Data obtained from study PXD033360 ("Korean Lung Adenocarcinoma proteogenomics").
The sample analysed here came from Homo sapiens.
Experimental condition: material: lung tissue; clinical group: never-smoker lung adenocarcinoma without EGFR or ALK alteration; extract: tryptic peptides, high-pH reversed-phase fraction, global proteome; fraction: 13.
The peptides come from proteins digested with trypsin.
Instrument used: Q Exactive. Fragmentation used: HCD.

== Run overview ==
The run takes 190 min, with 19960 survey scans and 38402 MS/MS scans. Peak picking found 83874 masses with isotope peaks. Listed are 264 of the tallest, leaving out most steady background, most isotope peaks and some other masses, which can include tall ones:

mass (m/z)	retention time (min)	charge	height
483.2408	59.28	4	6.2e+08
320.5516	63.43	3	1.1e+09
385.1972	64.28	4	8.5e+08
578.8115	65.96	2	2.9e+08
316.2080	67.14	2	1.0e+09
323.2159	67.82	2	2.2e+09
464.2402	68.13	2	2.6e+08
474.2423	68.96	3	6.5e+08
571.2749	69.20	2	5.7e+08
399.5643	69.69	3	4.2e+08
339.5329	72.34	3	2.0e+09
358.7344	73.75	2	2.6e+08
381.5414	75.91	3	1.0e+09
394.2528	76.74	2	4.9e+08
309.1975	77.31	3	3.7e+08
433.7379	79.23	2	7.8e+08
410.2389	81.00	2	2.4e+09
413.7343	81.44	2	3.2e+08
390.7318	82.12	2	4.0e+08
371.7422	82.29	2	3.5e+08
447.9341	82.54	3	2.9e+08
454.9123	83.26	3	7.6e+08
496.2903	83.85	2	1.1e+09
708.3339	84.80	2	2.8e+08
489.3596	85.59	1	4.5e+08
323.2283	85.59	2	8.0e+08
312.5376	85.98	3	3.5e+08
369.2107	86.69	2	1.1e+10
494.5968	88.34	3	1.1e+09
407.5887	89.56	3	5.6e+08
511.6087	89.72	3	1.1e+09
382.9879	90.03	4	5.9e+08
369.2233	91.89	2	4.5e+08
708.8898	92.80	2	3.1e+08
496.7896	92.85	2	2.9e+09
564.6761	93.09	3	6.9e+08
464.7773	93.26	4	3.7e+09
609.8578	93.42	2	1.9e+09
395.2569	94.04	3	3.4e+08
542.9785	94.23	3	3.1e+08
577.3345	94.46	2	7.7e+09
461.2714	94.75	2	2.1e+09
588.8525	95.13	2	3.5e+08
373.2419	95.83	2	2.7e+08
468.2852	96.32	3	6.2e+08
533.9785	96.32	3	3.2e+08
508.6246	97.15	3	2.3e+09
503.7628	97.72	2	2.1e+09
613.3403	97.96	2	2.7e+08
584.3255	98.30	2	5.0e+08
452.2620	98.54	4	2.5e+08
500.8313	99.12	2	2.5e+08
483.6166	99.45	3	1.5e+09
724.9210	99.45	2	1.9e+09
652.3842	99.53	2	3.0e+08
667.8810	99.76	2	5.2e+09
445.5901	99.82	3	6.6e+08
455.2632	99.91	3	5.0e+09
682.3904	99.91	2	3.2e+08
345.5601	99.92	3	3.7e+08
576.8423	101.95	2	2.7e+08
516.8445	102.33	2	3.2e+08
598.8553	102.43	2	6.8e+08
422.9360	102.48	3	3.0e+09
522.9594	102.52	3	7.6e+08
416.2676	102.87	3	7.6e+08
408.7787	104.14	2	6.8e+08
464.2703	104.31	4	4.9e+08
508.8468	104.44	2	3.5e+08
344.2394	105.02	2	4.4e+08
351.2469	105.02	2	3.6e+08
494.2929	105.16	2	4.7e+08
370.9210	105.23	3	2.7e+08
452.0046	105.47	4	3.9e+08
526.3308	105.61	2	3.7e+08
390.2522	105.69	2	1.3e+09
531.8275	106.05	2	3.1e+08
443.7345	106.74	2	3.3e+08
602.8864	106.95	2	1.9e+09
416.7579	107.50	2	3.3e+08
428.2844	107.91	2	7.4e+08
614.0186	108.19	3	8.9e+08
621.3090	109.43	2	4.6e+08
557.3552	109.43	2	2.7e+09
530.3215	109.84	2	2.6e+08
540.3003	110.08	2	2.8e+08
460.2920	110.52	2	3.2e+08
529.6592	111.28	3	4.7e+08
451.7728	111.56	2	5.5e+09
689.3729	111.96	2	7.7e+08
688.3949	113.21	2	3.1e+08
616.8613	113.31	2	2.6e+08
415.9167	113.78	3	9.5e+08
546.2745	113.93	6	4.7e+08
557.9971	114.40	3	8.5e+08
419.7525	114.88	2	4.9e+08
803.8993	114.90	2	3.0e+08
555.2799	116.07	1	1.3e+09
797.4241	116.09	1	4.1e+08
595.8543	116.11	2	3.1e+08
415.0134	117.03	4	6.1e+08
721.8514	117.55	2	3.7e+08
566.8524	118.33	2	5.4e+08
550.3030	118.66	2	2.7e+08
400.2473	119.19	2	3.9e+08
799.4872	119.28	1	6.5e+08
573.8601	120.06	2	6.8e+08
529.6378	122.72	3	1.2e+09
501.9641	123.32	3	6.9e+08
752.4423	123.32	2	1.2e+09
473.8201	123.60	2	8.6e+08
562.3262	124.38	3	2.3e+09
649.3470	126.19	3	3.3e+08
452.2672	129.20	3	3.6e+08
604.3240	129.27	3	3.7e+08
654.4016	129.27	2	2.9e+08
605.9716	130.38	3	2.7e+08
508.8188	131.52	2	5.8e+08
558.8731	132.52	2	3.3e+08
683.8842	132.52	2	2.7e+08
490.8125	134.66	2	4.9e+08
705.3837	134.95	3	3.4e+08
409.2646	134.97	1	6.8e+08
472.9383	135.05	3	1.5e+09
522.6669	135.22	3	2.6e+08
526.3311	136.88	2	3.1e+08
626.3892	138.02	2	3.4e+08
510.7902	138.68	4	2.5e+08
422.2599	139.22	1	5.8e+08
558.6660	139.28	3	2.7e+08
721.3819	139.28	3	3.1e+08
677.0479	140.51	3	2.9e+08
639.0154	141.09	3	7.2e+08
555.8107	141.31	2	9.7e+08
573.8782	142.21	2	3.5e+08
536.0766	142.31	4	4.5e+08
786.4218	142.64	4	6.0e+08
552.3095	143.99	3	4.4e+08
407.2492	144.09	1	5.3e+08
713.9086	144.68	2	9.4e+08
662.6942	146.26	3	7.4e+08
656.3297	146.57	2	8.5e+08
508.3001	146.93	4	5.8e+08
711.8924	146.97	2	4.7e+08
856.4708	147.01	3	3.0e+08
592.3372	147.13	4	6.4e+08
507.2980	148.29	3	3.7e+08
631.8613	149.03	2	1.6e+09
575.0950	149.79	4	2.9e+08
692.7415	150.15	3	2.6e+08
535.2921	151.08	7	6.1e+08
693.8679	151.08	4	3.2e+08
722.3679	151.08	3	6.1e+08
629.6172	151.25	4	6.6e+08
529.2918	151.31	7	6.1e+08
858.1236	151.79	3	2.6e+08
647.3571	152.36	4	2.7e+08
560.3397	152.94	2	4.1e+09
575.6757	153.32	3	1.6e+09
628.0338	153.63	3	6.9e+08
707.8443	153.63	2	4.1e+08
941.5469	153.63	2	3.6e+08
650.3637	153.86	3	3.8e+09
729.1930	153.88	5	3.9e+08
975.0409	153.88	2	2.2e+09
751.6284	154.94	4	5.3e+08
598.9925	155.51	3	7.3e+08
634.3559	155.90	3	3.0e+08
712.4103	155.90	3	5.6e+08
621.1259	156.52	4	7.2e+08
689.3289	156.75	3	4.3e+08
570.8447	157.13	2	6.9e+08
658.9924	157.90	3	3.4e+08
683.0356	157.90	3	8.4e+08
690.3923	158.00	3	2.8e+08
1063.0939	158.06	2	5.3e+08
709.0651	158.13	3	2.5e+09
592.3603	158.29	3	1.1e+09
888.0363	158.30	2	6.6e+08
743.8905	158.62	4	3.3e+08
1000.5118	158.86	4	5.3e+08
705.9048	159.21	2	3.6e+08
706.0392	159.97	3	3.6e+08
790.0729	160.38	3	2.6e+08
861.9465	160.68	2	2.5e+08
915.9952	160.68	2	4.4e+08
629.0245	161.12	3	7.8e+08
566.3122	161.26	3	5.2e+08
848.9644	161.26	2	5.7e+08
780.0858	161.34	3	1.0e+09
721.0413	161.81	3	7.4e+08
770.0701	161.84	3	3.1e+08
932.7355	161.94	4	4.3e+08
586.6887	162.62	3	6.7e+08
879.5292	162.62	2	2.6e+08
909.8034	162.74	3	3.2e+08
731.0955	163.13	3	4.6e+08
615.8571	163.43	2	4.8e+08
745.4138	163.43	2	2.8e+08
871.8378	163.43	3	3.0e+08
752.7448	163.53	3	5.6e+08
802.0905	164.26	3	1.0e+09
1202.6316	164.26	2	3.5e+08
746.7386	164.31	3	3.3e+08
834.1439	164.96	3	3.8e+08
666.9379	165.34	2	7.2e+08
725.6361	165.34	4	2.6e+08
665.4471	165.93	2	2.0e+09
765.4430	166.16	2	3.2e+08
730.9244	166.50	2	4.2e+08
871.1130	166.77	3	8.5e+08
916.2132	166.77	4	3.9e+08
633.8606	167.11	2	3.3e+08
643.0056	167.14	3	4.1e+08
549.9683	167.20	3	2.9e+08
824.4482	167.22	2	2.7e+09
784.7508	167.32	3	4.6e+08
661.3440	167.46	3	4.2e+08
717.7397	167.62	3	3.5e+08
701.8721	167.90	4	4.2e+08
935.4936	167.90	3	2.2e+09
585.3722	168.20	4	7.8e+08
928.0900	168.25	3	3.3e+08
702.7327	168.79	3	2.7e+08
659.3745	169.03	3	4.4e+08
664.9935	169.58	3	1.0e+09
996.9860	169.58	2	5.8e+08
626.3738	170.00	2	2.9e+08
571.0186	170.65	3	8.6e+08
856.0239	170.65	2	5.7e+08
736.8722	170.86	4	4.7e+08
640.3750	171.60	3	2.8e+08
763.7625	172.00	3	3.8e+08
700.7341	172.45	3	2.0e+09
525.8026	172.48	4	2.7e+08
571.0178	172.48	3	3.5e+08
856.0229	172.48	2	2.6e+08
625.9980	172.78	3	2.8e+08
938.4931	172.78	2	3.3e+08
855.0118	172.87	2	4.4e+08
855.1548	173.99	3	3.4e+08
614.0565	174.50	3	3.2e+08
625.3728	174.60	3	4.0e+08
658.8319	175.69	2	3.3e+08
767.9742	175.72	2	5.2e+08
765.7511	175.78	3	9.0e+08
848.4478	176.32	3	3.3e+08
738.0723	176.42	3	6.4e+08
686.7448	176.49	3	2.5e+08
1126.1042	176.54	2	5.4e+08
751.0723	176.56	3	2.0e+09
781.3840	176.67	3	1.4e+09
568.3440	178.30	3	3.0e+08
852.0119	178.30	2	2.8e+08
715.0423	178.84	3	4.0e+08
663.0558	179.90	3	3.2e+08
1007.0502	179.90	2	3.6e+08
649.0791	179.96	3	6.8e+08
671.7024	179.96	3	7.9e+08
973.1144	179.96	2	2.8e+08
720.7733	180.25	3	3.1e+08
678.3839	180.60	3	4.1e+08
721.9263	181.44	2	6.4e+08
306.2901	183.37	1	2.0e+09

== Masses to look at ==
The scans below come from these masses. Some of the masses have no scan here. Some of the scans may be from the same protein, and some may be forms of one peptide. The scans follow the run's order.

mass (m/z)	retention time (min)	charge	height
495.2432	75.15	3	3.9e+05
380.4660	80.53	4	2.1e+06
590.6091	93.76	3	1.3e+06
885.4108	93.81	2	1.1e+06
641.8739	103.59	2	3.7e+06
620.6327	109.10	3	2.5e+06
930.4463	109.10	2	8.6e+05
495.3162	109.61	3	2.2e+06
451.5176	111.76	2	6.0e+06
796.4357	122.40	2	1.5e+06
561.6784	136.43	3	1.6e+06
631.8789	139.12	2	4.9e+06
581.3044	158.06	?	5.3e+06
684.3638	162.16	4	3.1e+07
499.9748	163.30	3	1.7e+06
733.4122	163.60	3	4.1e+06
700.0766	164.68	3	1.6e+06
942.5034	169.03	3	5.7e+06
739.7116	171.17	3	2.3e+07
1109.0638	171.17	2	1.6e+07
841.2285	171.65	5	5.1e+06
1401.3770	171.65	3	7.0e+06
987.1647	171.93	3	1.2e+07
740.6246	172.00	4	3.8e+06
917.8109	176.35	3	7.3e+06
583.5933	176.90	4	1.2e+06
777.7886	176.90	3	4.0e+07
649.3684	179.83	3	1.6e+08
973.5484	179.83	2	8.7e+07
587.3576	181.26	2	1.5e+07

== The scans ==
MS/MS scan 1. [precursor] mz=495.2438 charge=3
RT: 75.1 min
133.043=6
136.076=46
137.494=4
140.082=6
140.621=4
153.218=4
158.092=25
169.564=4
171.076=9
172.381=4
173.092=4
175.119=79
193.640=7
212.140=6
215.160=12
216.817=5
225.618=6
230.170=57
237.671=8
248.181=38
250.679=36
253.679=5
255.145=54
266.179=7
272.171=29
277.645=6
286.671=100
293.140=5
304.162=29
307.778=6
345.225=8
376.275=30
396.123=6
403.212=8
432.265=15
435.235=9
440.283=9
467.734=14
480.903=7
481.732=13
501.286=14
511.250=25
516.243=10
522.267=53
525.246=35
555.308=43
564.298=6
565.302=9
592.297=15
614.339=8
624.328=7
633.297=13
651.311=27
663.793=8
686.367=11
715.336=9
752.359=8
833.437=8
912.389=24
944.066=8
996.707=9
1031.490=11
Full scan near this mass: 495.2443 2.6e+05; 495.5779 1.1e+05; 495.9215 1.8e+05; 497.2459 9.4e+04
Peak labels:
* 133.043 = imm(C(cam))
* 136.076 = imm(Y)
* 158.092 = y1-NH3
* 175.119 = y1
* 193.640 = b1++
* 230.170 = whole tag
* 255.145 = y2-NH3
* 272.171 = y2
* 286.671 = b3++
* 435.235 = y3
* 440.283 = b2-NH3
* 481.732 = b6++
* 516.243 = b7-H2O++
* 522.267 = y4
* 525.246 = b7++
* 555.308 = b3-NH3
* 633.297 = y5-H2O
* 651.311 = y5
* 715.336 = b4-NH3
* 752.359 = y6
* 912.389 = y7
Proposed sequence: [TMT6plex]-RADC[Carbamidomethyl]TESYPR
Chance of being right: 99%

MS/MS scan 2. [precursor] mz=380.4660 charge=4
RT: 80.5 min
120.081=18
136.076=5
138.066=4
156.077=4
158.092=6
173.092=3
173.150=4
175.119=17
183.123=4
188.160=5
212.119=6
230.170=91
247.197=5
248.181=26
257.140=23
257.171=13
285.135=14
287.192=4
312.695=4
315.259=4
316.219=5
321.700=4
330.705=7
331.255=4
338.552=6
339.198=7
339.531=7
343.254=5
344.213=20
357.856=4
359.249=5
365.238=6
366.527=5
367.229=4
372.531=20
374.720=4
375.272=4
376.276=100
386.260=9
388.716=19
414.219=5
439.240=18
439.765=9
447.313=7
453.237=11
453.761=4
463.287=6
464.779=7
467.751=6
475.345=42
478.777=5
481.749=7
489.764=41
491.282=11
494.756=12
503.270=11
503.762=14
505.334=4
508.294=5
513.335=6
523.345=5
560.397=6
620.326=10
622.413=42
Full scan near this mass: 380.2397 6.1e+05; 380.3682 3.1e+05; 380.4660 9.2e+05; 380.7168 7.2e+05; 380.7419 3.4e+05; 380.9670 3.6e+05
Peak labels:
* 120.081 = imm(F)
* 230.170 = whole tag
* 257.171 = y2++
* 316.219 = a1
* 344.213 = b1
* 359.249 = y1-NH3
* 376.276 = y1
* 388.716 = b4++
* 453.237 = b5++
* 463.287 = a2
* 491.282 = b2
* 494.756 = b6-H2O++
* 503.762 = b6++
* 513.335 = y2
* 620.326 = b3
Proposed sequence: [TMT6plex]-NFERETHK[TMT6plex]
Chance of being right: 99%

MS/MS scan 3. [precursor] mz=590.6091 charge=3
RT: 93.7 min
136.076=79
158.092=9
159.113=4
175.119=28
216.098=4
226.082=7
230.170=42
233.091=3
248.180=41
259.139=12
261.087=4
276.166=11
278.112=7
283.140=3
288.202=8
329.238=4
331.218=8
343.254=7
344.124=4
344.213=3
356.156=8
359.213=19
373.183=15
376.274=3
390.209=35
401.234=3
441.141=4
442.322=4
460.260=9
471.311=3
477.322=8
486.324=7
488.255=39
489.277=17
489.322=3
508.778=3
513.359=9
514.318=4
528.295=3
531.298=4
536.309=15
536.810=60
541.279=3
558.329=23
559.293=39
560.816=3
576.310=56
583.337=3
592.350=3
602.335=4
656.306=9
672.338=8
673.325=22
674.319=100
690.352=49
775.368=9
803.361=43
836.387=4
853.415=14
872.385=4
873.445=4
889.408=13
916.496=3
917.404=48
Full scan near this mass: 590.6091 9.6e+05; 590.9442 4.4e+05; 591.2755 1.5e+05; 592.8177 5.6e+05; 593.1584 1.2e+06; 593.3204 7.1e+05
Peak labels:
* 136.076 = imm(Y)
* 158.092 = y1-NH3
* 175.119 = y1
* 216.098 = int NT
* 230.170 = whole tag
* 259.139 = y2-NH3
* 276.166 = y2
* 278.112 = int NY
* 331.218 = a1
* 359.213 = b1
* 373.183 = y3-NH3
* 390.209 = y3
* 460.260 = a2
* 488.255 = b2
* 489.277 = y4
* 531.298 = a3
* 541.279 = b3-H2O
* 559.293 = b3
* 576.310 = y5
* 656.306 = b4-H2O
* 672.338 = y6-H2O
* 673.325 = y6-NH3
* 674.319 = b4
* 690.352 = y6
* 775.368 = a5
* 803.361 = b5
* 836.387 = y7-NH3
* 853.415 = y7
* 889.408 = a6
* 917.404 = b6
Proposed sequence: [TMT6plex]-EEADENYNSVNTR
Chance of being right: 99%

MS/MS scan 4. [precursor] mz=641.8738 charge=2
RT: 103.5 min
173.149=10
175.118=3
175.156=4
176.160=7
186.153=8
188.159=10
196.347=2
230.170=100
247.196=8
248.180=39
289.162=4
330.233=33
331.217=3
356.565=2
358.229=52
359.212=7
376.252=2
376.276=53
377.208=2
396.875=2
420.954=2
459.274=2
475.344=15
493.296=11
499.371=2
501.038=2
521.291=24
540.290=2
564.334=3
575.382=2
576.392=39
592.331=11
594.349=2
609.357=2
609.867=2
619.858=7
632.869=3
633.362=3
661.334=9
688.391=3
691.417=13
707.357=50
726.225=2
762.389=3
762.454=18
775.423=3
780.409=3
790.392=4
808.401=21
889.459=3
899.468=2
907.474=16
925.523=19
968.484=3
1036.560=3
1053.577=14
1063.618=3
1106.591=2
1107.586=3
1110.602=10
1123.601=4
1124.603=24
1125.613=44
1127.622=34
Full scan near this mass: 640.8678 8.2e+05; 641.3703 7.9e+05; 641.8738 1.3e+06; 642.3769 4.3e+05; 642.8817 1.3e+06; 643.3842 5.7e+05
Peak labels:
* 230.170 = whole tag
* 330.233 = a1
* 358.229 = b1
* 376.276 = y1
* 475.344 = y2
* 493.296 = a2
* 521.291 = b2
* 564.334 = a3
* 576.392 = y3
* 592.331 = b3
* 632.869 = precursor-H2O++
* 633.362 = precursor-NH3++
* 691.417 = y4
* 707.357 = b4
* 762.454 = y5
* 780.409 = a5
* 790.392 = b5-H2O
* 808.401 = b5
* 889.459 = b6-H2O
* 907.474 = b6
* 925.523 = y6
Proposed sequence: [TMT6plex]-QYADTVK[TMT6plex]
Chance of being right: 99%

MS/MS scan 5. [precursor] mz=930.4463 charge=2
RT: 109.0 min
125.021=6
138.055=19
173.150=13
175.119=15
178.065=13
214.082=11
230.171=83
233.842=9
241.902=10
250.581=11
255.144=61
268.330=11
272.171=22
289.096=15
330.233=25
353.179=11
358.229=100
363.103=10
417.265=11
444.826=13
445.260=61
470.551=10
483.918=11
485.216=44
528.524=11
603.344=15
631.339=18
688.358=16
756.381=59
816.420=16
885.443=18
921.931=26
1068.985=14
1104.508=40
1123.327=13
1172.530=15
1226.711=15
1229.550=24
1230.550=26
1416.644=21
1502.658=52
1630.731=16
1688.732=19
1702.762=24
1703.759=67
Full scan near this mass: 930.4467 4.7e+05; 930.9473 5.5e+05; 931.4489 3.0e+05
Peak labels:
* 175.119 = y1
* 230.171 = whole tag
* 255.144 = y2-NH3
* 272.171 = y2
* 289.096 = int QC[Carbamidomethyl]
* 330.233 = a1
* 358.229 = b1
* 417.265 = a2
* 445.260 = b2
* 485.216 = int C[Carbamidomethyl]QPV
* 603.344 = a3
* 631.339 = b3
* 688.358 = b4
* 756.381 = y6
* 816.420 = b5
* 921.931 = precursor-NH3++
* 1104.508 = b7
* 1172.530 = y9
* 1229.550 = y10
* 1230.550 = y10 isotope
* 1502.658 = y12
Proposed sequence: [TMT6plex]-QSWGQC[Carbamidomethyl]QPVC[Carbamidomethyl]QPR
Chance of being right: 99%

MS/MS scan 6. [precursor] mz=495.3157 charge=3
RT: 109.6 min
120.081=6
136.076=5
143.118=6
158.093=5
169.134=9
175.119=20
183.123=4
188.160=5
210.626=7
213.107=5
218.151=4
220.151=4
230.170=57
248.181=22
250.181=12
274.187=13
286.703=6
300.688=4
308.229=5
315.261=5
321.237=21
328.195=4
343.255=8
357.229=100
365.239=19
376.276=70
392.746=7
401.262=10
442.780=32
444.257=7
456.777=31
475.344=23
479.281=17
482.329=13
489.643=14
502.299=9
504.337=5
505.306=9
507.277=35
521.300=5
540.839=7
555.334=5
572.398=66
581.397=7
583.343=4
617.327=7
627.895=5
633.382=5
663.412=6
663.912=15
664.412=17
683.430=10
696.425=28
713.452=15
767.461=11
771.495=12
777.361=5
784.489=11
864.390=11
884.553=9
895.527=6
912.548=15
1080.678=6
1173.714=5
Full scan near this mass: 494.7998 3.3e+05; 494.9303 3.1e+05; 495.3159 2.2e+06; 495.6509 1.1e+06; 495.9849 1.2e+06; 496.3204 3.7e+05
Peak labels:
* 230.170 = whole tag
* 250.181 = b2++
* 286.703 = y3++
* 315.261 = a1
* 343.255 = b1
* 357.229 = b4++
* 376.276 = y1
* 392.746 = b5++
* 456.777 = b6++
* 475.344 = y2
* 482.329 = b2-NH3
* 489.643 = precursor-NH3+++
* 505.306 = b7++
* 572.398 = y3
* 581.397 = b3-NH3
* 683.430 = y4-NH3
* 696.425 = b4-NH3
* 713.452 = b4
* 767.461 = b5-NH3
* 771.495 = y5
* 784.489 = b5
* 884.553 = a6
* 895.527 = b6-NH3
* 912.548 = b6
Proposed sequence: [TMT6plex]-IRVDAQPVK[TMT6plex]
Chance of being right: 99%

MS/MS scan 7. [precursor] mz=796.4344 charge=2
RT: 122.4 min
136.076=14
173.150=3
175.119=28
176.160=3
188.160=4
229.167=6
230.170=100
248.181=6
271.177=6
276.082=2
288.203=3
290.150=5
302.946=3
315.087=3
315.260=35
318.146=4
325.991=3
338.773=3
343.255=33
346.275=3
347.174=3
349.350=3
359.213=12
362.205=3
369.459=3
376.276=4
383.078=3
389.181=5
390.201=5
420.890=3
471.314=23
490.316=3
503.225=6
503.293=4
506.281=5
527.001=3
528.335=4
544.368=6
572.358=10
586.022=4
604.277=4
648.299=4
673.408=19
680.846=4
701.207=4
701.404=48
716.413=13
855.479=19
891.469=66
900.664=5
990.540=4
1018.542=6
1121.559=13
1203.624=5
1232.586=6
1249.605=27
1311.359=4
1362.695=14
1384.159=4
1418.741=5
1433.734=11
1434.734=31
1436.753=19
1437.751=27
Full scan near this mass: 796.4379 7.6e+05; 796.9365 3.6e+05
Peak labels:
* 136.076 = imm(Y)
* 175.119 = y1
* 230.170 = whole tag
* 271.177 = y2-NH3
* 288.203 = y2
* 315.260 = a1
* 318.146 = int PGY
* 343.255 = b1
* 389.181 = int PGYA
* 471.314 = b2
* 503.225 = int PGYAN
* 503.293 = y4
* 544.368 = a3
* 572.358 = b3
* 604.277 = int PGYANT
* 673.408 = a4
* 701.404 = b4
* 855.479 = b6
* 891.469 = y8
* 990.540 = a7
* 1018.542 = b7
* 1121.559 = y10
* 1203.624 = b9
* 1232.586 = y11-NH3
Proposed sequence: [TMT6plex]-IQTQ[Deamidated]PGYANTLR
Chance of being right: 99%

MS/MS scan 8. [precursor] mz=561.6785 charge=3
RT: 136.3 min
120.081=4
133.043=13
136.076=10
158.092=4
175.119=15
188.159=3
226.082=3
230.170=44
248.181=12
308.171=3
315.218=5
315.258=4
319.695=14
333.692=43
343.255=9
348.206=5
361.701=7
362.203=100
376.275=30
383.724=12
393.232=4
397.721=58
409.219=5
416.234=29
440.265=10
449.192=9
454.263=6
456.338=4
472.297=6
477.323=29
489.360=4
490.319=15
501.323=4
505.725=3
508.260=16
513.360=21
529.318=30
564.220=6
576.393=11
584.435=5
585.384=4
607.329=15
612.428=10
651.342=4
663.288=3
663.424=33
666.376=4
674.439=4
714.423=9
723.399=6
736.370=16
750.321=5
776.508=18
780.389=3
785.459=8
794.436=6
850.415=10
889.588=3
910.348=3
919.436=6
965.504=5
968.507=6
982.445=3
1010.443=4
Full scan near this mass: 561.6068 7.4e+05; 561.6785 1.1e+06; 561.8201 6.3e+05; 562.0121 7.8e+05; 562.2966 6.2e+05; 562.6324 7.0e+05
Peak labels:
* 230.170 = whole tag
* 308.171 = int LHG
* 333.692 = b4++
* 362.203 = b5++
* 376.275 = y1
* 397.721 = b6++
* 416.234 = b2
* 454.263 = b7++
* 477.323 = y2
* 501.323 = a3
* 529.318 = b3
* 576.393 = y3
* 663.424 = y4
* 666.376 = b4
* 723.399 = b5
* 776.508 = y5
* 794.436 = b6
* 889.588 = y6
Proposed sequence: [TMT6plex]-ADLHGAIISVTK[TMT6plex]
Chance of being right: 99%
Likely also present: [TMT6plex]-LLGVC[Carbamidomethyl]C[Carbamidomethyl]SVDNC[Carbamidomethyl]R/3 at m/z 561.27, with y1 175.119, y3 449.192, b2 456.338, b3 513.360, y4 564.220, b4 612.428, y5 663.288, y6 750.321, y7 910.348

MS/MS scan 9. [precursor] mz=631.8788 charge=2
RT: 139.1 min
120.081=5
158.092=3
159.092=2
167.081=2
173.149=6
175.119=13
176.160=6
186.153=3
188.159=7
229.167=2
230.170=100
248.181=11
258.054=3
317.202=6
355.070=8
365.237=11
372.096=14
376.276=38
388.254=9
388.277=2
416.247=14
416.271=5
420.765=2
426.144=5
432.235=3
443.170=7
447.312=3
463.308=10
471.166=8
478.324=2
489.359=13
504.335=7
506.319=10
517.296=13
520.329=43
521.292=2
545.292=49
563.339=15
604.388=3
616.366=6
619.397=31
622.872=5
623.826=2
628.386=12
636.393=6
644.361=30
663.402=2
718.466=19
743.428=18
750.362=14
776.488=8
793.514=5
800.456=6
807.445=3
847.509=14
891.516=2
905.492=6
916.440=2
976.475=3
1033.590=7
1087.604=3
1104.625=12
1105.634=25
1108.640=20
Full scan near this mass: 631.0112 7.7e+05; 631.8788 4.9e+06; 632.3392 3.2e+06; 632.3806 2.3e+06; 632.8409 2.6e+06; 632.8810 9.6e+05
Peak labels:
* 159.092 = imm(W)
* 230.170 = whole tag
* 376.276 = y1
* 388.254 = a1
* 416.247 = b1
* 463.308 = y2
* 517.296 = a2
* 520.329 = y3
* 545.292 = b2
* 616.366 = a3
* 619.397 = y4
* 622.872 = precursor-H2O++
* 644.361 = b3
* 718.466 = y5
* 743.428 = b4
* 800.456 = b5
* 847.509 = y6
Proposed sequence: [TMT6plex]-WEVVGSK[TMT6plex]
Chance of being right: 99%

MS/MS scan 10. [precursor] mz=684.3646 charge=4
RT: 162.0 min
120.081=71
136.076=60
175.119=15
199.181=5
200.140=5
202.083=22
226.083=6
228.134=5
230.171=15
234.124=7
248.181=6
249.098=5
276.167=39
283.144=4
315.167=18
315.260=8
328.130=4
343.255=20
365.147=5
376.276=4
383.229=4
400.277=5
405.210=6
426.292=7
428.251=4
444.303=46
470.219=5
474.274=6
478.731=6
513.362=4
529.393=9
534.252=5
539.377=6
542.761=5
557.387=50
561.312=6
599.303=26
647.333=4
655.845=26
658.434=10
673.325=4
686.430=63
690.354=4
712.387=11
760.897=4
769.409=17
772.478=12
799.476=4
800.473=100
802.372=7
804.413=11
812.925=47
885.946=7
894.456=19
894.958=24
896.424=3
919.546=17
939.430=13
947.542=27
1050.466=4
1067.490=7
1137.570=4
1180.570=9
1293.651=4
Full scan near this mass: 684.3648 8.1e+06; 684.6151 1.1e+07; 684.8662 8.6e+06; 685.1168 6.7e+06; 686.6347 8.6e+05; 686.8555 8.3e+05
Peak labels:
* 120.081 = imm(F)
* 136.076 = imm(Y)
* 175.119 = y1
* 200.140 = int NL-CO
* 202.083 = int SN
* 228.134 = int NL
* 230.171 = whole tag
* 276.167 = y2
* 315.167 = int SNL
* 315.260 = a1
* 343.255 = b1
* 365.147 = int YSN
* 405.210 = y3
* 426.292 = b2-H2O
* 428.251 = int SNLI
* 444.303 = b2
* 470.219 = y7-NH3++
* 478.731 = y7++
* 529.393 = a3
* 534.252 = y8-NH3++
* 539.377 = b3-H2O
* 542.761 = y8++
* 557.387 = b3
* 561.312 = y4
* 599.303 = y9++
* 647.333 = y10-NH3++
* 655.845 = y10++
* 658.434 = a4
* 673.325 = y5-NH3
* 686.430 = b4
* 690.354 = y5
* 712.387 = y11++
* 760.897 = y12-NH3++
* 769.409 = y12++
* 772.478 = a5
* 800.473 = b5
* 802.372 = y6-NH3
* 804.413 = y13-NH3++
* 812.925 = y13++
* 885.946 = y14-NH3++
* 894.456 = y14++
* 894.958 = y14++ isotope
* 919.546 = a6
* 939.430 = y7-NH3
* 947.542 = b6
* 1067.490 = y8-NH3
* 1137.570 = y18-NH3++
* 1180.570 = y9-NH3
Proposed sequence: [TMT6plex]-LTLENFYSNLILQHEERETR
Chance of being right: 99%

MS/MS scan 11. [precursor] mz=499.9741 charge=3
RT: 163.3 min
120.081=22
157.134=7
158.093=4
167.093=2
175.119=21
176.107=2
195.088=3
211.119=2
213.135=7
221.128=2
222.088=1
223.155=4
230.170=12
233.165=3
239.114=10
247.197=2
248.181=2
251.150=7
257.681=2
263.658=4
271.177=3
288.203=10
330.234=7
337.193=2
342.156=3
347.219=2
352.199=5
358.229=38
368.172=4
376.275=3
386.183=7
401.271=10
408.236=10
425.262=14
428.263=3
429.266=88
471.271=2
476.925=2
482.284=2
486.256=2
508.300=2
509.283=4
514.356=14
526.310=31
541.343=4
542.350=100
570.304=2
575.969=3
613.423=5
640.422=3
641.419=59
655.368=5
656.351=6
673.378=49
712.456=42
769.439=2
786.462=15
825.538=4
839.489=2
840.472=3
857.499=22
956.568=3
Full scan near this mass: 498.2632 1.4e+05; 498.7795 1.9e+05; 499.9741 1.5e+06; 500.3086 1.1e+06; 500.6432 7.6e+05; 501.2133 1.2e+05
Peak labels:
* 120.081 = imm(F)
* 158.093 = y1-NH3
* 175.119 = y1
* 211.119 = int TH-CO
* 213.135 = y3++
* 223.155 = int HL-CO
* 230.170 = whole tag
* 239.114 = int TH
* 251.150 = int HL
* 263.658 = y4++
* 271.177 = y2-NH3
* 288.203 = y2
* 330.234 = a1
* 337.193 = y5++
* 352.199 = int THL
* 358.229 = b1
* 368.172 = int FTH-H2O
* 386.183 = int FTH
* 401.271 = a2
* 408.236 = y3-NH3
* 425.262 = y3
* 429.266 = b2
* 508.300 = y4-H2O
* 509.283 = y4-NH3
* 514.356 = a3
* 526.310 = y4
* 542.350 = b3
* 613.423 = a4
* 641.419 = b4
* 655.368 = y5-H2O
* 656.351 = y5-NH3
* 673.378 = y5
* 712.456 = b5
* 769.439 = y6-NH3
* 786.462 = y6
* 825.538 = b6
* 839.489 = y7-H2O
* 840.472 = y7-NH3
* 857.499 = y7
* 956.568 = y8
Proposed sequence: [TMT6plex]-QALVAIFTHLR
Chance of being right: 99%

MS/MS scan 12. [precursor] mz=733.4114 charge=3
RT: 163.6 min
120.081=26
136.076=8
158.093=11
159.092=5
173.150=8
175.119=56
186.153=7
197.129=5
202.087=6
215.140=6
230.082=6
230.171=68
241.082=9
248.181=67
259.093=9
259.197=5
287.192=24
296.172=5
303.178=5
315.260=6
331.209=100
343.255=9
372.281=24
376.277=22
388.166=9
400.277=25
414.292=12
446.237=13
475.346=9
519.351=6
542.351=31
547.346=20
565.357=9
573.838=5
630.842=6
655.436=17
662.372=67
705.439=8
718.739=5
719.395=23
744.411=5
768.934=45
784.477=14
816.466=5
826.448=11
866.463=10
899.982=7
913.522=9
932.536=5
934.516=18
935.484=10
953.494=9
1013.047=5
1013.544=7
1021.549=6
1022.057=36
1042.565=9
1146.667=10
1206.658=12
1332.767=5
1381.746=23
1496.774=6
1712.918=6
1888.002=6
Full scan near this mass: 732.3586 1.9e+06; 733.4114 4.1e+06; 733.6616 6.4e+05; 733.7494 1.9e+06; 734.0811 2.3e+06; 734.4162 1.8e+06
Peak labels:
* 120.081 = imm(F)
* 158.093 = y1-NH3
* 175.119 = y1
* 197.129 = int TL-H2O
* 215.140 = int TL
* 230.171 = whole tag
* 259.197 = a1
* 287.192 = b1
* 331.209 = y3
* 372.281 = a2
* 400.277 = b2
* 446.237 = y4
* 519.351 = a3
* 547.346 = b3
* 573.838 = y8++
* 662.372 = b4
* 719.395 = b5
* 768.934 = y12++
* 826.448 = y13++
* 866.463 = b6
* 899.982 = y14++
* 932.536 = y6
* 934.516 = b13++
* 935.484 = b7-H2O
* 953.494 = b7
* 1146.667 = y8
* 1332.767 = y10
Proposed sequence: [TMT6plex]-GIFN[Deamidated]GFSVTLK[TMT6plex]EDGVR
Chance of being right: 99%

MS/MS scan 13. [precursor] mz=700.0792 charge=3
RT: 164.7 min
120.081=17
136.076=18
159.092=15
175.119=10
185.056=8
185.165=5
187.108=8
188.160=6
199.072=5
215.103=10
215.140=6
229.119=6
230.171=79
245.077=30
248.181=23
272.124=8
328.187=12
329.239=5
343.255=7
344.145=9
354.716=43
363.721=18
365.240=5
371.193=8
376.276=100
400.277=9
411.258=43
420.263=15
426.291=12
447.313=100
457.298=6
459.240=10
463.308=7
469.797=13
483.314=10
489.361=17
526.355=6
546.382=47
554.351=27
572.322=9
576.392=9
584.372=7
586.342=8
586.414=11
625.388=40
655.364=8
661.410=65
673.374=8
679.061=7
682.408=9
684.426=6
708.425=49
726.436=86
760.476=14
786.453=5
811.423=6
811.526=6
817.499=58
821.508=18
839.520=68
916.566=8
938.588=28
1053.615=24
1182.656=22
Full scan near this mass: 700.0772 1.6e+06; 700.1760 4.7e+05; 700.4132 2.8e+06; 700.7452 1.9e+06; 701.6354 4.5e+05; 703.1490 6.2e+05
Peak labels:
* 187.108 = int VD-CO
* 215.103 = int VD
* 215.140 = int TL
* 229.119 = int EV
* 230.171 = whole tag
* 245.077 = int DE
* 272.124 = int GVD
* 328.187 = int LVD
* 344.145 = int VDE
* 371.193 = int VGVD
* 376.276 = y1
* 426.291 = b2
* 447.313 = y2
* 483.314 = b3
* 526.355 = a4
* 546.382 = y3
* 554.351 = b4
* 625.388 = b5
* 661.410 = y4
* 708.425 = b6-H2O
* 726.436 = b6
* 760.476 = y5
* 811.526 = a7
* 817.499 = y6
* 821.508 = b7-H2O
* 839.520 = b7
* 916.566 = y7
* 938.588 = b8
* 1053.615 = b9
* 1182.656 = b10
Proposed sequence: [TMT6plex]-PVGAATLVDEVGVDVAK[TMT6plex]
Chance of being right: 99%

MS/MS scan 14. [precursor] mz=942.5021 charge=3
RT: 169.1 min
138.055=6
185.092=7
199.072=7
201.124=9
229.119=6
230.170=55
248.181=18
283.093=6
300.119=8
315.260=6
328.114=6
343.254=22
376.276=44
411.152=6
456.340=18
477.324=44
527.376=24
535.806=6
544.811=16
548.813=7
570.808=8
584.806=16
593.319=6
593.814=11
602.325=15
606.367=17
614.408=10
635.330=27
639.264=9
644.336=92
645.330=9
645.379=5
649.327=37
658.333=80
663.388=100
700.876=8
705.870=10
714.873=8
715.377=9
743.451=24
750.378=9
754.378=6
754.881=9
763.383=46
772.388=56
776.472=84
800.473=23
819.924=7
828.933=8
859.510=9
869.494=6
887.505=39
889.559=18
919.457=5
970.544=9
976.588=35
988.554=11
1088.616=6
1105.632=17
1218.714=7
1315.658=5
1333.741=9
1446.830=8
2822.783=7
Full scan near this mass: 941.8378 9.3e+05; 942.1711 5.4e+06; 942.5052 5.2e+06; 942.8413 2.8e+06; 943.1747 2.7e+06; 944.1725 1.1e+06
Peak labels:
* 201.124 = int SI
* 229.119 = int ID
* 230.170 = whole tag
* 315.260 = a1
* 343.254 = b1
* 376.276 = y1
* 456.340 = b2
* 477.324 = y2
* 527.376 = b3
* 544.811 = y8-NH3++
* 606.367 = y3
* 614.408 = b4
* 645.379 = y4-H2O
* 663.388 = y4
* 743.451 = b5
* 776.472 = y5
* 800.473 = b6
* 859.510 = a7
* 869.494 = b7-H2O
* 887.505 = b7
* 889.559 = y6
* 970.544 = b8-H2O
* 976.588 = y7
* 988.554 = b8
* 1105.632 = y8
* 1218.714 = y9
* 1315.658 = b11-CH4SO
* 1333.741 = y10
* 1446.830 = y11
Proposed sequence: [TMT6plex]-LLASEGSTM[Oxidation]DEIDLESILGETK[TMT6plex]
Chance of being right: 90%

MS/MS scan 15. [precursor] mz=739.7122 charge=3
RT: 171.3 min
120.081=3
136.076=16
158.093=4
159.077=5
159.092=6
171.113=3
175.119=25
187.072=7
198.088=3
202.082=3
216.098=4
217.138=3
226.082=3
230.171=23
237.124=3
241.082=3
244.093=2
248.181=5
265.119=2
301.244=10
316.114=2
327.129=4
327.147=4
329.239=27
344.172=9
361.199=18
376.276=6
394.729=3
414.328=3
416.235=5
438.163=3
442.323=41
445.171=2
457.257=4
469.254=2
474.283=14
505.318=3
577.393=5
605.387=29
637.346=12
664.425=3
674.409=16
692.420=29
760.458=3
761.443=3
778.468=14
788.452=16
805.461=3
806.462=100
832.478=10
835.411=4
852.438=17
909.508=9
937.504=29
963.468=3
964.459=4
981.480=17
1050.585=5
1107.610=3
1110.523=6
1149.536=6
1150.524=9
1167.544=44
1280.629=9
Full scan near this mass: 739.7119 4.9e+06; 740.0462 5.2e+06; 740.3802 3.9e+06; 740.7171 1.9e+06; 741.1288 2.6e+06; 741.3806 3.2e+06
Peak labels:
* 136.076 = imm(Y)
* 158.093 = y1-NH3
* 159.077 = int GE-CO
* 159.092 = imm(W)
* 171.113 = int LG
* 175.119 = y1
* 187.072 = int GE
* 198.088 = int NT-H2O
* 202.082 = int SN
* 216.098 = int NT
* 226.082 = int EN-H2O
* 230.171 = whole tag
* 237.124 = int TY-CO
* 244.093 = int EN
* 265.119 = int TY
* 301.244 = a1
* 316.114 = int GEE
* 329.239 = b1
* 344.172 = y2-NH3
* 361.199 = y2
* 414.328 = a2
* 442.323 = b2
* 457.257 = y3-NH3
* 474.283 = y3
* 577.393 = a3
* 605.387 = b3
* 637.346 = y4
* 664.425 = a4
* 674.409 = b4-H2O
* 692.420 = b4
* 778.468 = a5
* 788.452 = b5-H2O
* 806.462 = b5
* 835.411 = y6-NH3
* 852.438 = y6
* 909.508 = a6
* 937.504 = b6
* 963.468 = y7-H2O
* 964.459 = y7-NH3
* 981.480 = y7
* 1050.585 = b7
* 1107.610 = b8
* 1110.523 = y8
* 1149.536 = y9-H2O
* 1150.524 = y9-NH3
* 1167.544 = y9
* 1280.629 = y10
Proposed sequence: [TMT6plex]-VLYSNMLGEENTYLWR
Chance of being right: 99%

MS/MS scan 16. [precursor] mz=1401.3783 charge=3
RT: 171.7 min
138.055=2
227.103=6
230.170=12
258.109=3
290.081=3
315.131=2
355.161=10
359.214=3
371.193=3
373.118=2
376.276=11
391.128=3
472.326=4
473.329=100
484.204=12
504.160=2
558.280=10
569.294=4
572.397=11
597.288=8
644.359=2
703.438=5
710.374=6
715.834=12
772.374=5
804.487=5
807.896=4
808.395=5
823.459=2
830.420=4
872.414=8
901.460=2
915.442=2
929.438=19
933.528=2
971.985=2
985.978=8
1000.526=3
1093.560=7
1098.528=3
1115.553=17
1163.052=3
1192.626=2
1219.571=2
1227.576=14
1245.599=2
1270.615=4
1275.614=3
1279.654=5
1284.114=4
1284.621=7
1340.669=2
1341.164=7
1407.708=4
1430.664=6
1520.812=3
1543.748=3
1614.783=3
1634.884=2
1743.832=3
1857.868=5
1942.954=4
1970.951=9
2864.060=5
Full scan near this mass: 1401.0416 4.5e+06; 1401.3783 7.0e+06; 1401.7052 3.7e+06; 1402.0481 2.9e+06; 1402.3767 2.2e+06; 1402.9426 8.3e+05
Peak labels:
* 227.103 = int PE
* 230.170 = whole tag
* 258.109 = int EQ
* 290.081 = int C[Carbamidomethyl]E
* 315.131 = int AEN
* 355.161 = int PEQ
* 359.214 = b1
* 371.193 = int QEI
* 373.118 = int C[Carbamidomethyl]ET-H2O
* 376.276 = y1
* 391.128 = int C[Carbamidomethyl]ET
* 473.329 = y2
* 484.204 = int PEQE
* 558.280 = b8++
* 572.397 = y3
* 597.288 = int PEQEI
* 644.359 = b3
* 703.438 = y4
* 710.374 = int PEQEIL
* 715.834 = b11++
* 772.374 = b12++
* 804.487 = y5
* 807.896 = b13++
* 808.395 = b13++ isotope
* 830.420 = b5
* 872.414 = b14++
* 901.460 = b6
* 929.438 = b15++
* 933.528 = y6
* 985.978 = b16++
* 1000.526 = b7
* 1093.560 = y7
* 1098.528 = b8-NH3
* 1115.553 = b8
* 1163.052 = b19++
* 1192.626 = y8
* 1227.576 = b20++
* 1275.614 = b21-NH3++
* 1279.654 = y9
* 1284.114 = b21++
* 1284.621 = b21++ isotope
* 1340.669 = b22++
* 1341.164 = b22++ isotope
* 1407.708 = y10
* 1430.664 = b11
* 1520.812 = y11
* 1543.748 = b12
* 1614.783 = b13
* 1743.832 = b14
* 1857.868 = b15
* 1942.954 = a16
* 1970.951 = b16
Proposed sequence: [TMT6plex]-EERGEAVDEGEIAENLPEQEILIQSVC[Carbamidomethyl]ETMVPK[TMT6plex] isolated at M+2
Chance of being right: 99%

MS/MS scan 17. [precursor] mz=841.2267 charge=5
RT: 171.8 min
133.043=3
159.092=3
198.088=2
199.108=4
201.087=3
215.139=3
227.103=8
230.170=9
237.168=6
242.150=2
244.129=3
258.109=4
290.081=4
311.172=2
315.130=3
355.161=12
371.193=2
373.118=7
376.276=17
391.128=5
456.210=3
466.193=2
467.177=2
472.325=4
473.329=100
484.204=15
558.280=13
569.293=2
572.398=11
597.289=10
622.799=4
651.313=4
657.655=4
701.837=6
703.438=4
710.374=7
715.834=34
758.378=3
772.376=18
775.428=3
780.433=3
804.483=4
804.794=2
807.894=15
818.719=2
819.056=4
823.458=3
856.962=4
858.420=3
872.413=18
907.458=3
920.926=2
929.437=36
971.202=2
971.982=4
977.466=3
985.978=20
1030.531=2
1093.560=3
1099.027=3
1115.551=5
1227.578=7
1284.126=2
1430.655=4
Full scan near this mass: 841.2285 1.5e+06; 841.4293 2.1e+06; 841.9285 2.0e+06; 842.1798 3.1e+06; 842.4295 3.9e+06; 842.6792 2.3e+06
Peak labels:
* 133.043 = imm(C(cam))
* 199.108 = int PE-CO
* 201.087 = int EA
* 227.103 = int PE
* 230.170 = whole tag
* 237.168 = y2++
* 242.150 = int IQ
* 258.109 = int EQ
* 290.081 = int C[Carbamidomethyl]E
* 315.130 = int AEN
* 355.161 = int PEQ
* 371.193 = int QEI
* 373.118 = int C[Carbamidomethyl]ET-H2O
* 376.276 = y1
* 391.128 = int C[Carbamidomethyl]ET
* 473.329 = y2
* 484.204 = int PEQE
* 558.280 = b8++
* 572.398 = y3
* 597.289 = int PEQEI
* 622.799 = b9++
* 651.313 = b10++
* 703.438 = y4
* 710.374 = int PEQEIL
* 715.834 = b11++
* 772.376 = b12++
* 804.483 = y5
* 807.894 = b13++
* 872.413 = b14++
* 920.926 = b15-NH3++
* 929.437 = b15++
* 977.466 = b16-NH3++
* 985.978 = b16++
* 1093.560 = y7
* 1099.027 = b18++
* 1115.551 = b8
* 1227.578 = b20++
* 1284.126 = b21++
* 1430.655 = b11
Proposed sequence: [TMT6plex]-EERGEAVDEGEIAENLPEQEILIQSVC[Carbamidomethyl]ETMVPK[TMT6plex] isolated at M+2
Chance of being right: 90%
Alternative assignments: [TMT6plex]-EERGEAVDEGEIAENLPEQEILIQ[Deamidated]SVC[Carbamidomethyl]ETMVPK[TMT6plex] isolated at M+1 - 10%
Deamidation and a 13C precursor both add about 1 Da.

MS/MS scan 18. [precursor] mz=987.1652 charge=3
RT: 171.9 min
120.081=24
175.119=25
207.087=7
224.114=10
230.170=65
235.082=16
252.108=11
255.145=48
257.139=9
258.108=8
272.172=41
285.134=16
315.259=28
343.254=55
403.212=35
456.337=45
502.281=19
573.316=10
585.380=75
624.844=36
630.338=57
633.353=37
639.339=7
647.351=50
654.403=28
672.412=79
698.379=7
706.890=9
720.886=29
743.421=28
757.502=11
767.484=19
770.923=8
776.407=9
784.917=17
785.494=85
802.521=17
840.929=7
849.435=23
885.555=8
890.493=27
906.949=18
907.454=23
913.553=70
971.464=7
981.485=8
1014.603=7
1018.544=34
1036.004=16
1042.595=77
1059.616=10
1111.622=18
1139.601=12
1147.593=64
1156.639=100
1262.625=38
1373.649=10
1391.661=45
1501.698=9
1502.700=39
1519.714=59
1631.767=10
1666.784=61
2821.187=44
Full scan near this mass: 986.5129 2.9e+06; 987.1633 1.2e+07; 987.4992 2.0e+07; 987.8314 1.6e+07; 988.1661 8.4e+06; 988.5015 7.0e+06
Peak labels:
* 120.081 = imm(F)
* 175.119 = y1
* 224.114 = int NH-CO
* 230.170 = whole tag
* 252.108 = int NH
* 255.145 = y2-NH3
* 257.139 = int HF-CO
* 258.108 = int QE
* 272.172 = y2
* 285.134 = int HF
* 315.259 = a1
* 343.254 = b1
* 403.212 = y3
* 456.337 = b2
* 502.281 = y4
* 573.316 = y5
* 585.380 = b3
* 630.338 = y6
* 647.351 = b9++
* 654.403 = b4-H2O
* 672.412 = b4
* 720.886 = b10++
* 743.421 = y7
* 757.502 = a5
* 767.484 = b5-H2O
* 776.407 = b11-NH3++
* 784.917 = b11++
* 785.494 = b5
* 840.929 = b12-NH3++
* 849.435 = b12++
* 885.555 = a6
* 890.493 = y8
* 906.949 = b13++
* 907.454 = b13++ isotope
* 913.553 = b6
* 971.464 = b14++
* 981.485 = precursor-NH3+++
* 1014.603 = a7
* 1018.544 = y9
* 1042.595 = b7
* 1139.601 = b8-NH3
* 1147.593 = y10
* 1156.639 = b8
* 1262.625 = y11
* 1373.649 = y12-H2O
* 1391.661 = y12
* 1501.698 = y13-H2O
* 1502.700 = y13-NH3
* 1519.714 = y13
* 1666.784 = y14
Proposed sequence: [TMT6plex]-LLESLQENHFQEDEQFLGAVMPR
Chance of being right: 99%

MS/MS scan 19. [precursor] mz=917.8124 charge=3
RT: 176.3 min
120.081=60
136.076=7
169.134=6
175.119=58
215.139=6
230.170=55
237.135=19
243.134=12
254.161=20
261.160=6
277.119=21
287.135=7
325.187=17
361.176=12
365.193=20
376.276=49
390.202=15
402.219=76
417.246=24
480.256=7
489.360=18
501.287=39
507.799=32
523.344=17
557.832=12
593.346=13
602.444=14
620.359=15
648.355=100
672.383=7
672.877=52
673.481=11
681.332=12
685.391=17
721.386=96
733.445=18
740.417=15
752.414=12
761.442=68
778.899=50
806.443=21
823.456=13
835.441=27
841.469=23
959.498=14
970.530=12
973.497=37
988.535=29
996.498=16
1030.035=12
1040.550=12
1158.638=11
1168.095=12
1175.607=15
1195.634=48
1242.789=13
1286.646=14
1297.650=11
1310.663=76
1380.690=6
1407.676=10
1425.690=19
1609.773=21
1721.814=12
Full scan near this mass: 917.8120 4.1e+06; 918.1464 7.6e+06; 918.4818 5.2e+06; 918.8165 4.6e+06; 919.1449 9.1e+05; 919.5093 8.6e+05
Peak labels:
* 120.081 = imm(F)
* 175.119 = y1
* 215.139 = int EI-CO
* 230.170 = whole tag
* 243.134 = int EI
* 254.161 = int PR
* 261.160 = int FI
* 277.119 = int FE
* 287.135 = y2-NH3
* 390.202 = int LFE
* 402.219 = b2
* 417.246 = y3
* 501.287 = b3
* 507.799 = b7++
* 620.359 = b9++
* 648.355 = b4
* 681.332 = int PRQPSN[Deamidated]
* 721.386 = b11++
* 733.445 = a5
* 761.442 = b5
* 778.899 = b12++
* 806.443 = y6
* 835.441 = b13++
* 973.497 = b15++
* 1030.035 = b16++
* 1168.095 = b18++
* 1175.607 = y19++
* 1195.634 = y9
* 1310.663 = y10
* 1407.676 = y11-H2O
* 1425.690 = y11
* 1609.773 = y13
Proposed sequence: [TMT6plex]-GDVFIPRQPSN[Deamidated]DLFEIFEIER
Chance of being right: 99%

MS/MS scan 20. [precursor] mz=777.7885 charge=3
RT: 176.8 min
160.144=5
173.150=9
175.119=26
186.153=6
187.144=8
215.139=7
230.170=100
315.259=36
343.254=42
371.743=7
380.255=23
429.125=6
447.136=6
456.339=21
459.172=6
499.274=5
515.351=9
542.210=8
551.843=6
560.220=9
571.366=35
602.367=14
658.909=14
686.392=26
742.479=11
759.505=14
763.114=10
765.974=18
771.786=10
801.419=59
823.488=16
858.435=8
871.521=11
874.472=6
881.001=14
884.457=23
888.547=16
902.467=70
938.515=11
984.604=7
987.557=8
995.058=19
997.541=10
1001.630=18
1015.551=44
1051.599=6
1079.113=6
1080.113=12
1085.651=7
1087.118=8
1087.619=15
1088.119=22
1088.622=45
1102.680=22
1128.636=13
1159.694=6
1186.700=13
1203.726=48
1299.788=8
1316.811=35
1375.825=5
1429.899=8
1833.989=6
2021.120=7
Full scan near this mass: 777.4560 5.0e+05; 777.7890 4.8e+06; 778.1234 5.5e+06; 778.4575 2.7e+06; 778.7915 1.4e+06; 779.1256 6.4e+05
Peak labels:
* 175.119 = y1
* 187.144 = int TI-CO
* 215.139 = int TI
* 230.170 = whole tag
* 315.259 = a1
* 343.254 = b1
* 371.743 = y4-NH3++
* 380.255 = y4++
* 447.136 = int DDDT
* 456.339 = b2
* 459.172 = int LDDD
* 515.351 = y2-NH3
* 551.843 = y7++
* 571.366 = b3
* 602.367 = y8++
* 658.909 = y9++
* 686.392 = b4
* 742.479 = y4-NH3
* 759.505 = y4
* 765.974 = y11++
* 771.786 = precursor-H2O+++
* 801.419 = b5
* 823.488 = y12++
* 871.521 = y5-NH3
* 874.472 = a6
* 881.001 = y13++
* 884.457 = b6-H2O
* 888.547 = y5
* 902.467 = b6
* 938.515 = y14++
* 984.604 = y6-NH3
* 987.557 = a7
* 995.058 = y15++
* 997.541 = b7-H2O
* 1001.630 = y6
* 1015.551 = b7
* 1085.651 = y7-NH3
* 1102.680 = y7
* 1128.636 = b8
* 1186.700 = y8-NH3
* 1203.726 = y8
* 1299.788 = y9-NH3
* 1316.811 = y9
* 1429.899 = y10
Proposed sequence: [TMT6plex]-ILDDDTIITTLENLK[TMT6plex]R
Chance of being right: 99%

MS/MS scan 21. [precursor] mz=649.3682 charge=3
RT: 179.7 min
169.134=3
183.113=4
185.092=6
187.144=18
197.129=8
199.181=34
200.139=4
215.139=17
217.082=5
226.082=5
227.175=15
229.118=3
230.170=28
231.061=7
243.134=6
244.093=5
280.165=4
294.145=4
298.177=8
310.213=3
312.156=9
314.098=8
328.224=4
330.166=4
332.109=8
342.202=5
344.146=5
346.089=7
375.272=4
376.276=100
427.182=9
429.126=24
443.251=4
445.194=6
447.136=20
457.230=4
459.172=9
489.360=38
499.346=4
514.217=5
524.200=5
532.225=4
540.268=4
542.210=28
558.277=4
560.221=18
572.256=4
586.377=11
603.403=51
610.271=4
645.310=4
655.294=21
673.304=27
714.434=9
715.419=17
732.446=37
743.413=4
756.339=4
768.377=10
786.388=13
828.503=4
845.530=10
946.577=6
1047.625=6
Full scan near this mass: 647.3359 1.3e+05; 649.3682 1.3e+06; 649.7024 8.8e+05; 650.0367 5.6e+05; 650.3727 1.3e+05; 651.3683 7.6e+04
Peak labels:
* 187.144 = int TI-CO
* 197.129 = int TI-H2O
* 199.181 = a2
* 215.139 = int TI
* 217.082 = int DT
* 226.082 = int EN-H2O
* 227.175 = b2
* 229.118 = int LD
* 230.170 = whole tag
* 231.061 = int DD
* 243.134 = int LE
* 244.093 = int EN
* 310.213 = int TII-H2O
* 312.156 = int DTI-H2O
* 314.098 = int DDT-H2O
* 328.224 = int TII
* 330.166 = int DTI
* 332.109 = int DDT
* 342.202 = b3
* 344.146 = int LDD
* 346.089 = int DDD
* 376.276 = y1
* 443.251 = int DTII
* 445.194 = int DDTI
* 447.136 = int DDDT
* 457.230 = b4
* 459.172 = int LDDD
* 489.360 = y2
* 572.256 = b5
* 586.377 = y3-NH3
* 603.403 = y3
* 645.310 = a6
* 655.294 = b6-H2O
* 673.304 = b6
* 714.434 = y4-H2O
* 715.419 = y4-NH3
* 732.446 = y4
* 768.377 = b7-H2O
* 786.388 = b7
* 828.503 = y5-NH3
* 845.530 = y5
* 946.577 = y6
* 1047.625 = y7
Proposed sequence: ILDDDTIITTLENLK[TMT6plex]
Chance of being right: 99%

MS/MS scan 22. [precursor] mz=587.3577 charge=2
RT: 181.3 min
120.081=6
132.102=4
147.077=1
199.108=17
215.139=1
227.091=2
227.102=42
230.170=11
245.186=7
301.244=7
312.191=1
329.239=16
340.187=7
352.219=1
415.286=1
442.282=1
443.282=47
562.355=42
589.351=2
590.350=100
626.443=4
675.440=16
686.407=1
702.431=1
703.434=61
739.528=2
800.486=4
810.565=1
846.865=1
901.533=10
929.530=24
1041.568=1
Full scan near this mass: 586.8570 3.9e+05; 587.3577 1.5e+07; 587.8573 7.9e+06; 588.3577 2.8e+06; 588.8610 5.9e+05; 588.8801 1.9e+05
Peak labels:
* 120.081 = imm(F)
* 132.102 = y1
* 199.108 = int PE-CO
* 227.102 = int PE
* 230.170 = whole tag
* 245.186 = y2
* 301.244 = a1
* 329.239 = b1
* 340.187 = int LPE
* 415.286 = a2
* 443.282 = b2
* 562.355 = a3
* 590.350 = b3
* 675.440 = a4
* 686.407 = b4-NH3
* 703.434 = b4
* 800.486 = b5
* 901.533 = a6
* 929.530 = b6
Proposed sequence: [TMT6plex]-VNFLPEII
Chance of being right: 99%

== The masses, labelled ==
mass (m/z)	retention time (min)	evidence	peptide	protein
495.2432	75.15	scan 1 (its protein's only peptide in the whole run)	[TMT6plex]-RADC[Carbamidomethyl]TESYPR	TTC17 (rests on one peptide)
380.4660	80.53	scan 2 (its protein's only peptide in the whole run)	[TMT6plex]-NFERETHK[TMT6plex]	PCM1 (rests on one peptide)
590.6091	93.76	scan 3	[TMT6plex]-EEADENYNSVNTR	STX4
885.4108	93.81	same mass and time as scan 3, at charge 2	[TMT6plex]-EEADENYNSVNTR	STX4
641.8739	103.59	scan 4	[TMT6plex]-QYADTVK[TMT6plex]	CD14
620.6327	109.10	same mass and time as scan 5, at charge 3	[TMT6plex]-QSWGQC[Carbamidomethyl]QPVC[Carbamidomethyl]QPR	NPNT
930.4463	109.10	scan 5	[TMT6plex]-QSWGQC[Carbamidomethyl]QPVC[Carbamidomethyl]QPR	NPNT
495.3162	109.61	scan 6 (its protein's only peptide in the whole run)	[TMT6plex]-IRVDAQPVK[TMT6plex]	DHPS (rests on one peptide)
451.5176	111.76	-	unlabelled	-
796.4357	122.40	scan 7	[TMT6plex]-IQTQ[Deamidated]PGYANTLR	SLC25A3
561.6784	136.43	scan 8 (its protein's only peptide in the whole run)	[TMT6plex]-ADLHGAIISVTK[TMT6plex]	POP4 (rests on one peptide)
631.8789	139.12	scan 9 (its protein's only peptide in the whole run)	[TMT6plex]-WEVVGSK[TMT6plex]	LIMD1 (rests on one peptide)
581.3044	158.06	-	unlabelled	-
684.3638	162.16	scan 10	[TMT6plex]-LTLENFYSNLILQHEERETR	STK38L
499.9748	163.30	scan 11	[TMT6plex]-QALVAIFTHLR	DYNC1H1
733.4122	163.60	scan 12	[TMT6plex]-GIFN[Deamidated]GFSVTLK[TMT6plex]EDGVR	SLC25A3
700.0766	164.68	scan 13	[TMT6plex]-PVGAATLVDEVGVDVAK[TMT6plex]	HADHA
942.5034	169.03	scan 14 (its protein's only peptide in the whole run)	[TMT6plex]-LLASEGSTM[Oxidation]DEIDLESILGETK[TMT6plex]	CHD1L (rests on one peptide)
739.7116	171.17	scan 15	[TMT6plex]-VLYSNMLGEENTYLWR	SLC25A3
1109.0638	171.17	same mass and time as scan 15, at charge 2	[TMT6plex]-VLYSNMLGEENTYLWR	SLC25A3
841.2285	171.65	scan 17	[TMT6plex]-EERGEAVDEGEIAENLPEQEILIQSVC[Carbamidomethyl]ETMVPK[TMT6plex] isolated at M+2	DYNC1H1
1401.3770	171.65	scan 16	[TMT6plex]-EERGEAVDEGEIAENLPEQEILIQSVC[Carbamidomethyl]ETMVPK[TMT6plex] isolated at M+2	DYNC1H1
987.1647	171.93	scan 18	[TMT6plex]-LLESLQENHFQEDEQFLGAVMPR	SEPHS1
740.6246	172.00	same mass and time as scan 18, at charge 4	[TMT6plex]-LLESLQENHFQEDEQFLGAVMPR	SEPHS1
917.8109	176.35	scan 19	[TMT6plex]-GDVFIPRQPSN[Deamidated]DLFEIFEIER	NPNT
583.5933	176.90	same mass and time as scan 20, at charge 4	[TMT6plex]-ILDDDTIITTLENLK[TMT6plex]R	DYNC1H1
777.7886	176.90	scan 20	[TMT6plex]-ILDDDTIITTLENLK[TMT6plex]R	DYNC1H1
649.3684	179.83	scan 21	ILDDDTIITTLENLK[TMT6plex]	DYNC1H1
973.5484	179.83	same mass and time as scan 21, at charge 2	ILDDDTIITTLENLK[TMT6plex]	DYNC1H1
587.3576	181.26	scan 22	[TMT6plex]-VNFLPEII	DYNC1H1

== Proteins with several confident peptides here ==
- Scans 5 and 19: 2 peptides of Nephronectin (NPNT, Q6UXI9). These scans cover residues 51-63 and 383-403 of its 565 residues.
- Scans 7, 12 and 15: 3 peptides of Solute carrier family 25 member 3 (SLC25A3, Q00325). These scans cover residues 102-117, 146-161 and 190-201 of its 362 residues.
- Scans 11, 16, 17, 20, 21 and 22: 5 peptides of Cytoplasmic dynein 1 heavy chain 1 (DYNC1H1, Q14204). These scans cover residues 355-365, 737-744, 2116-2148 and 3760-3775 of its 4646 residues.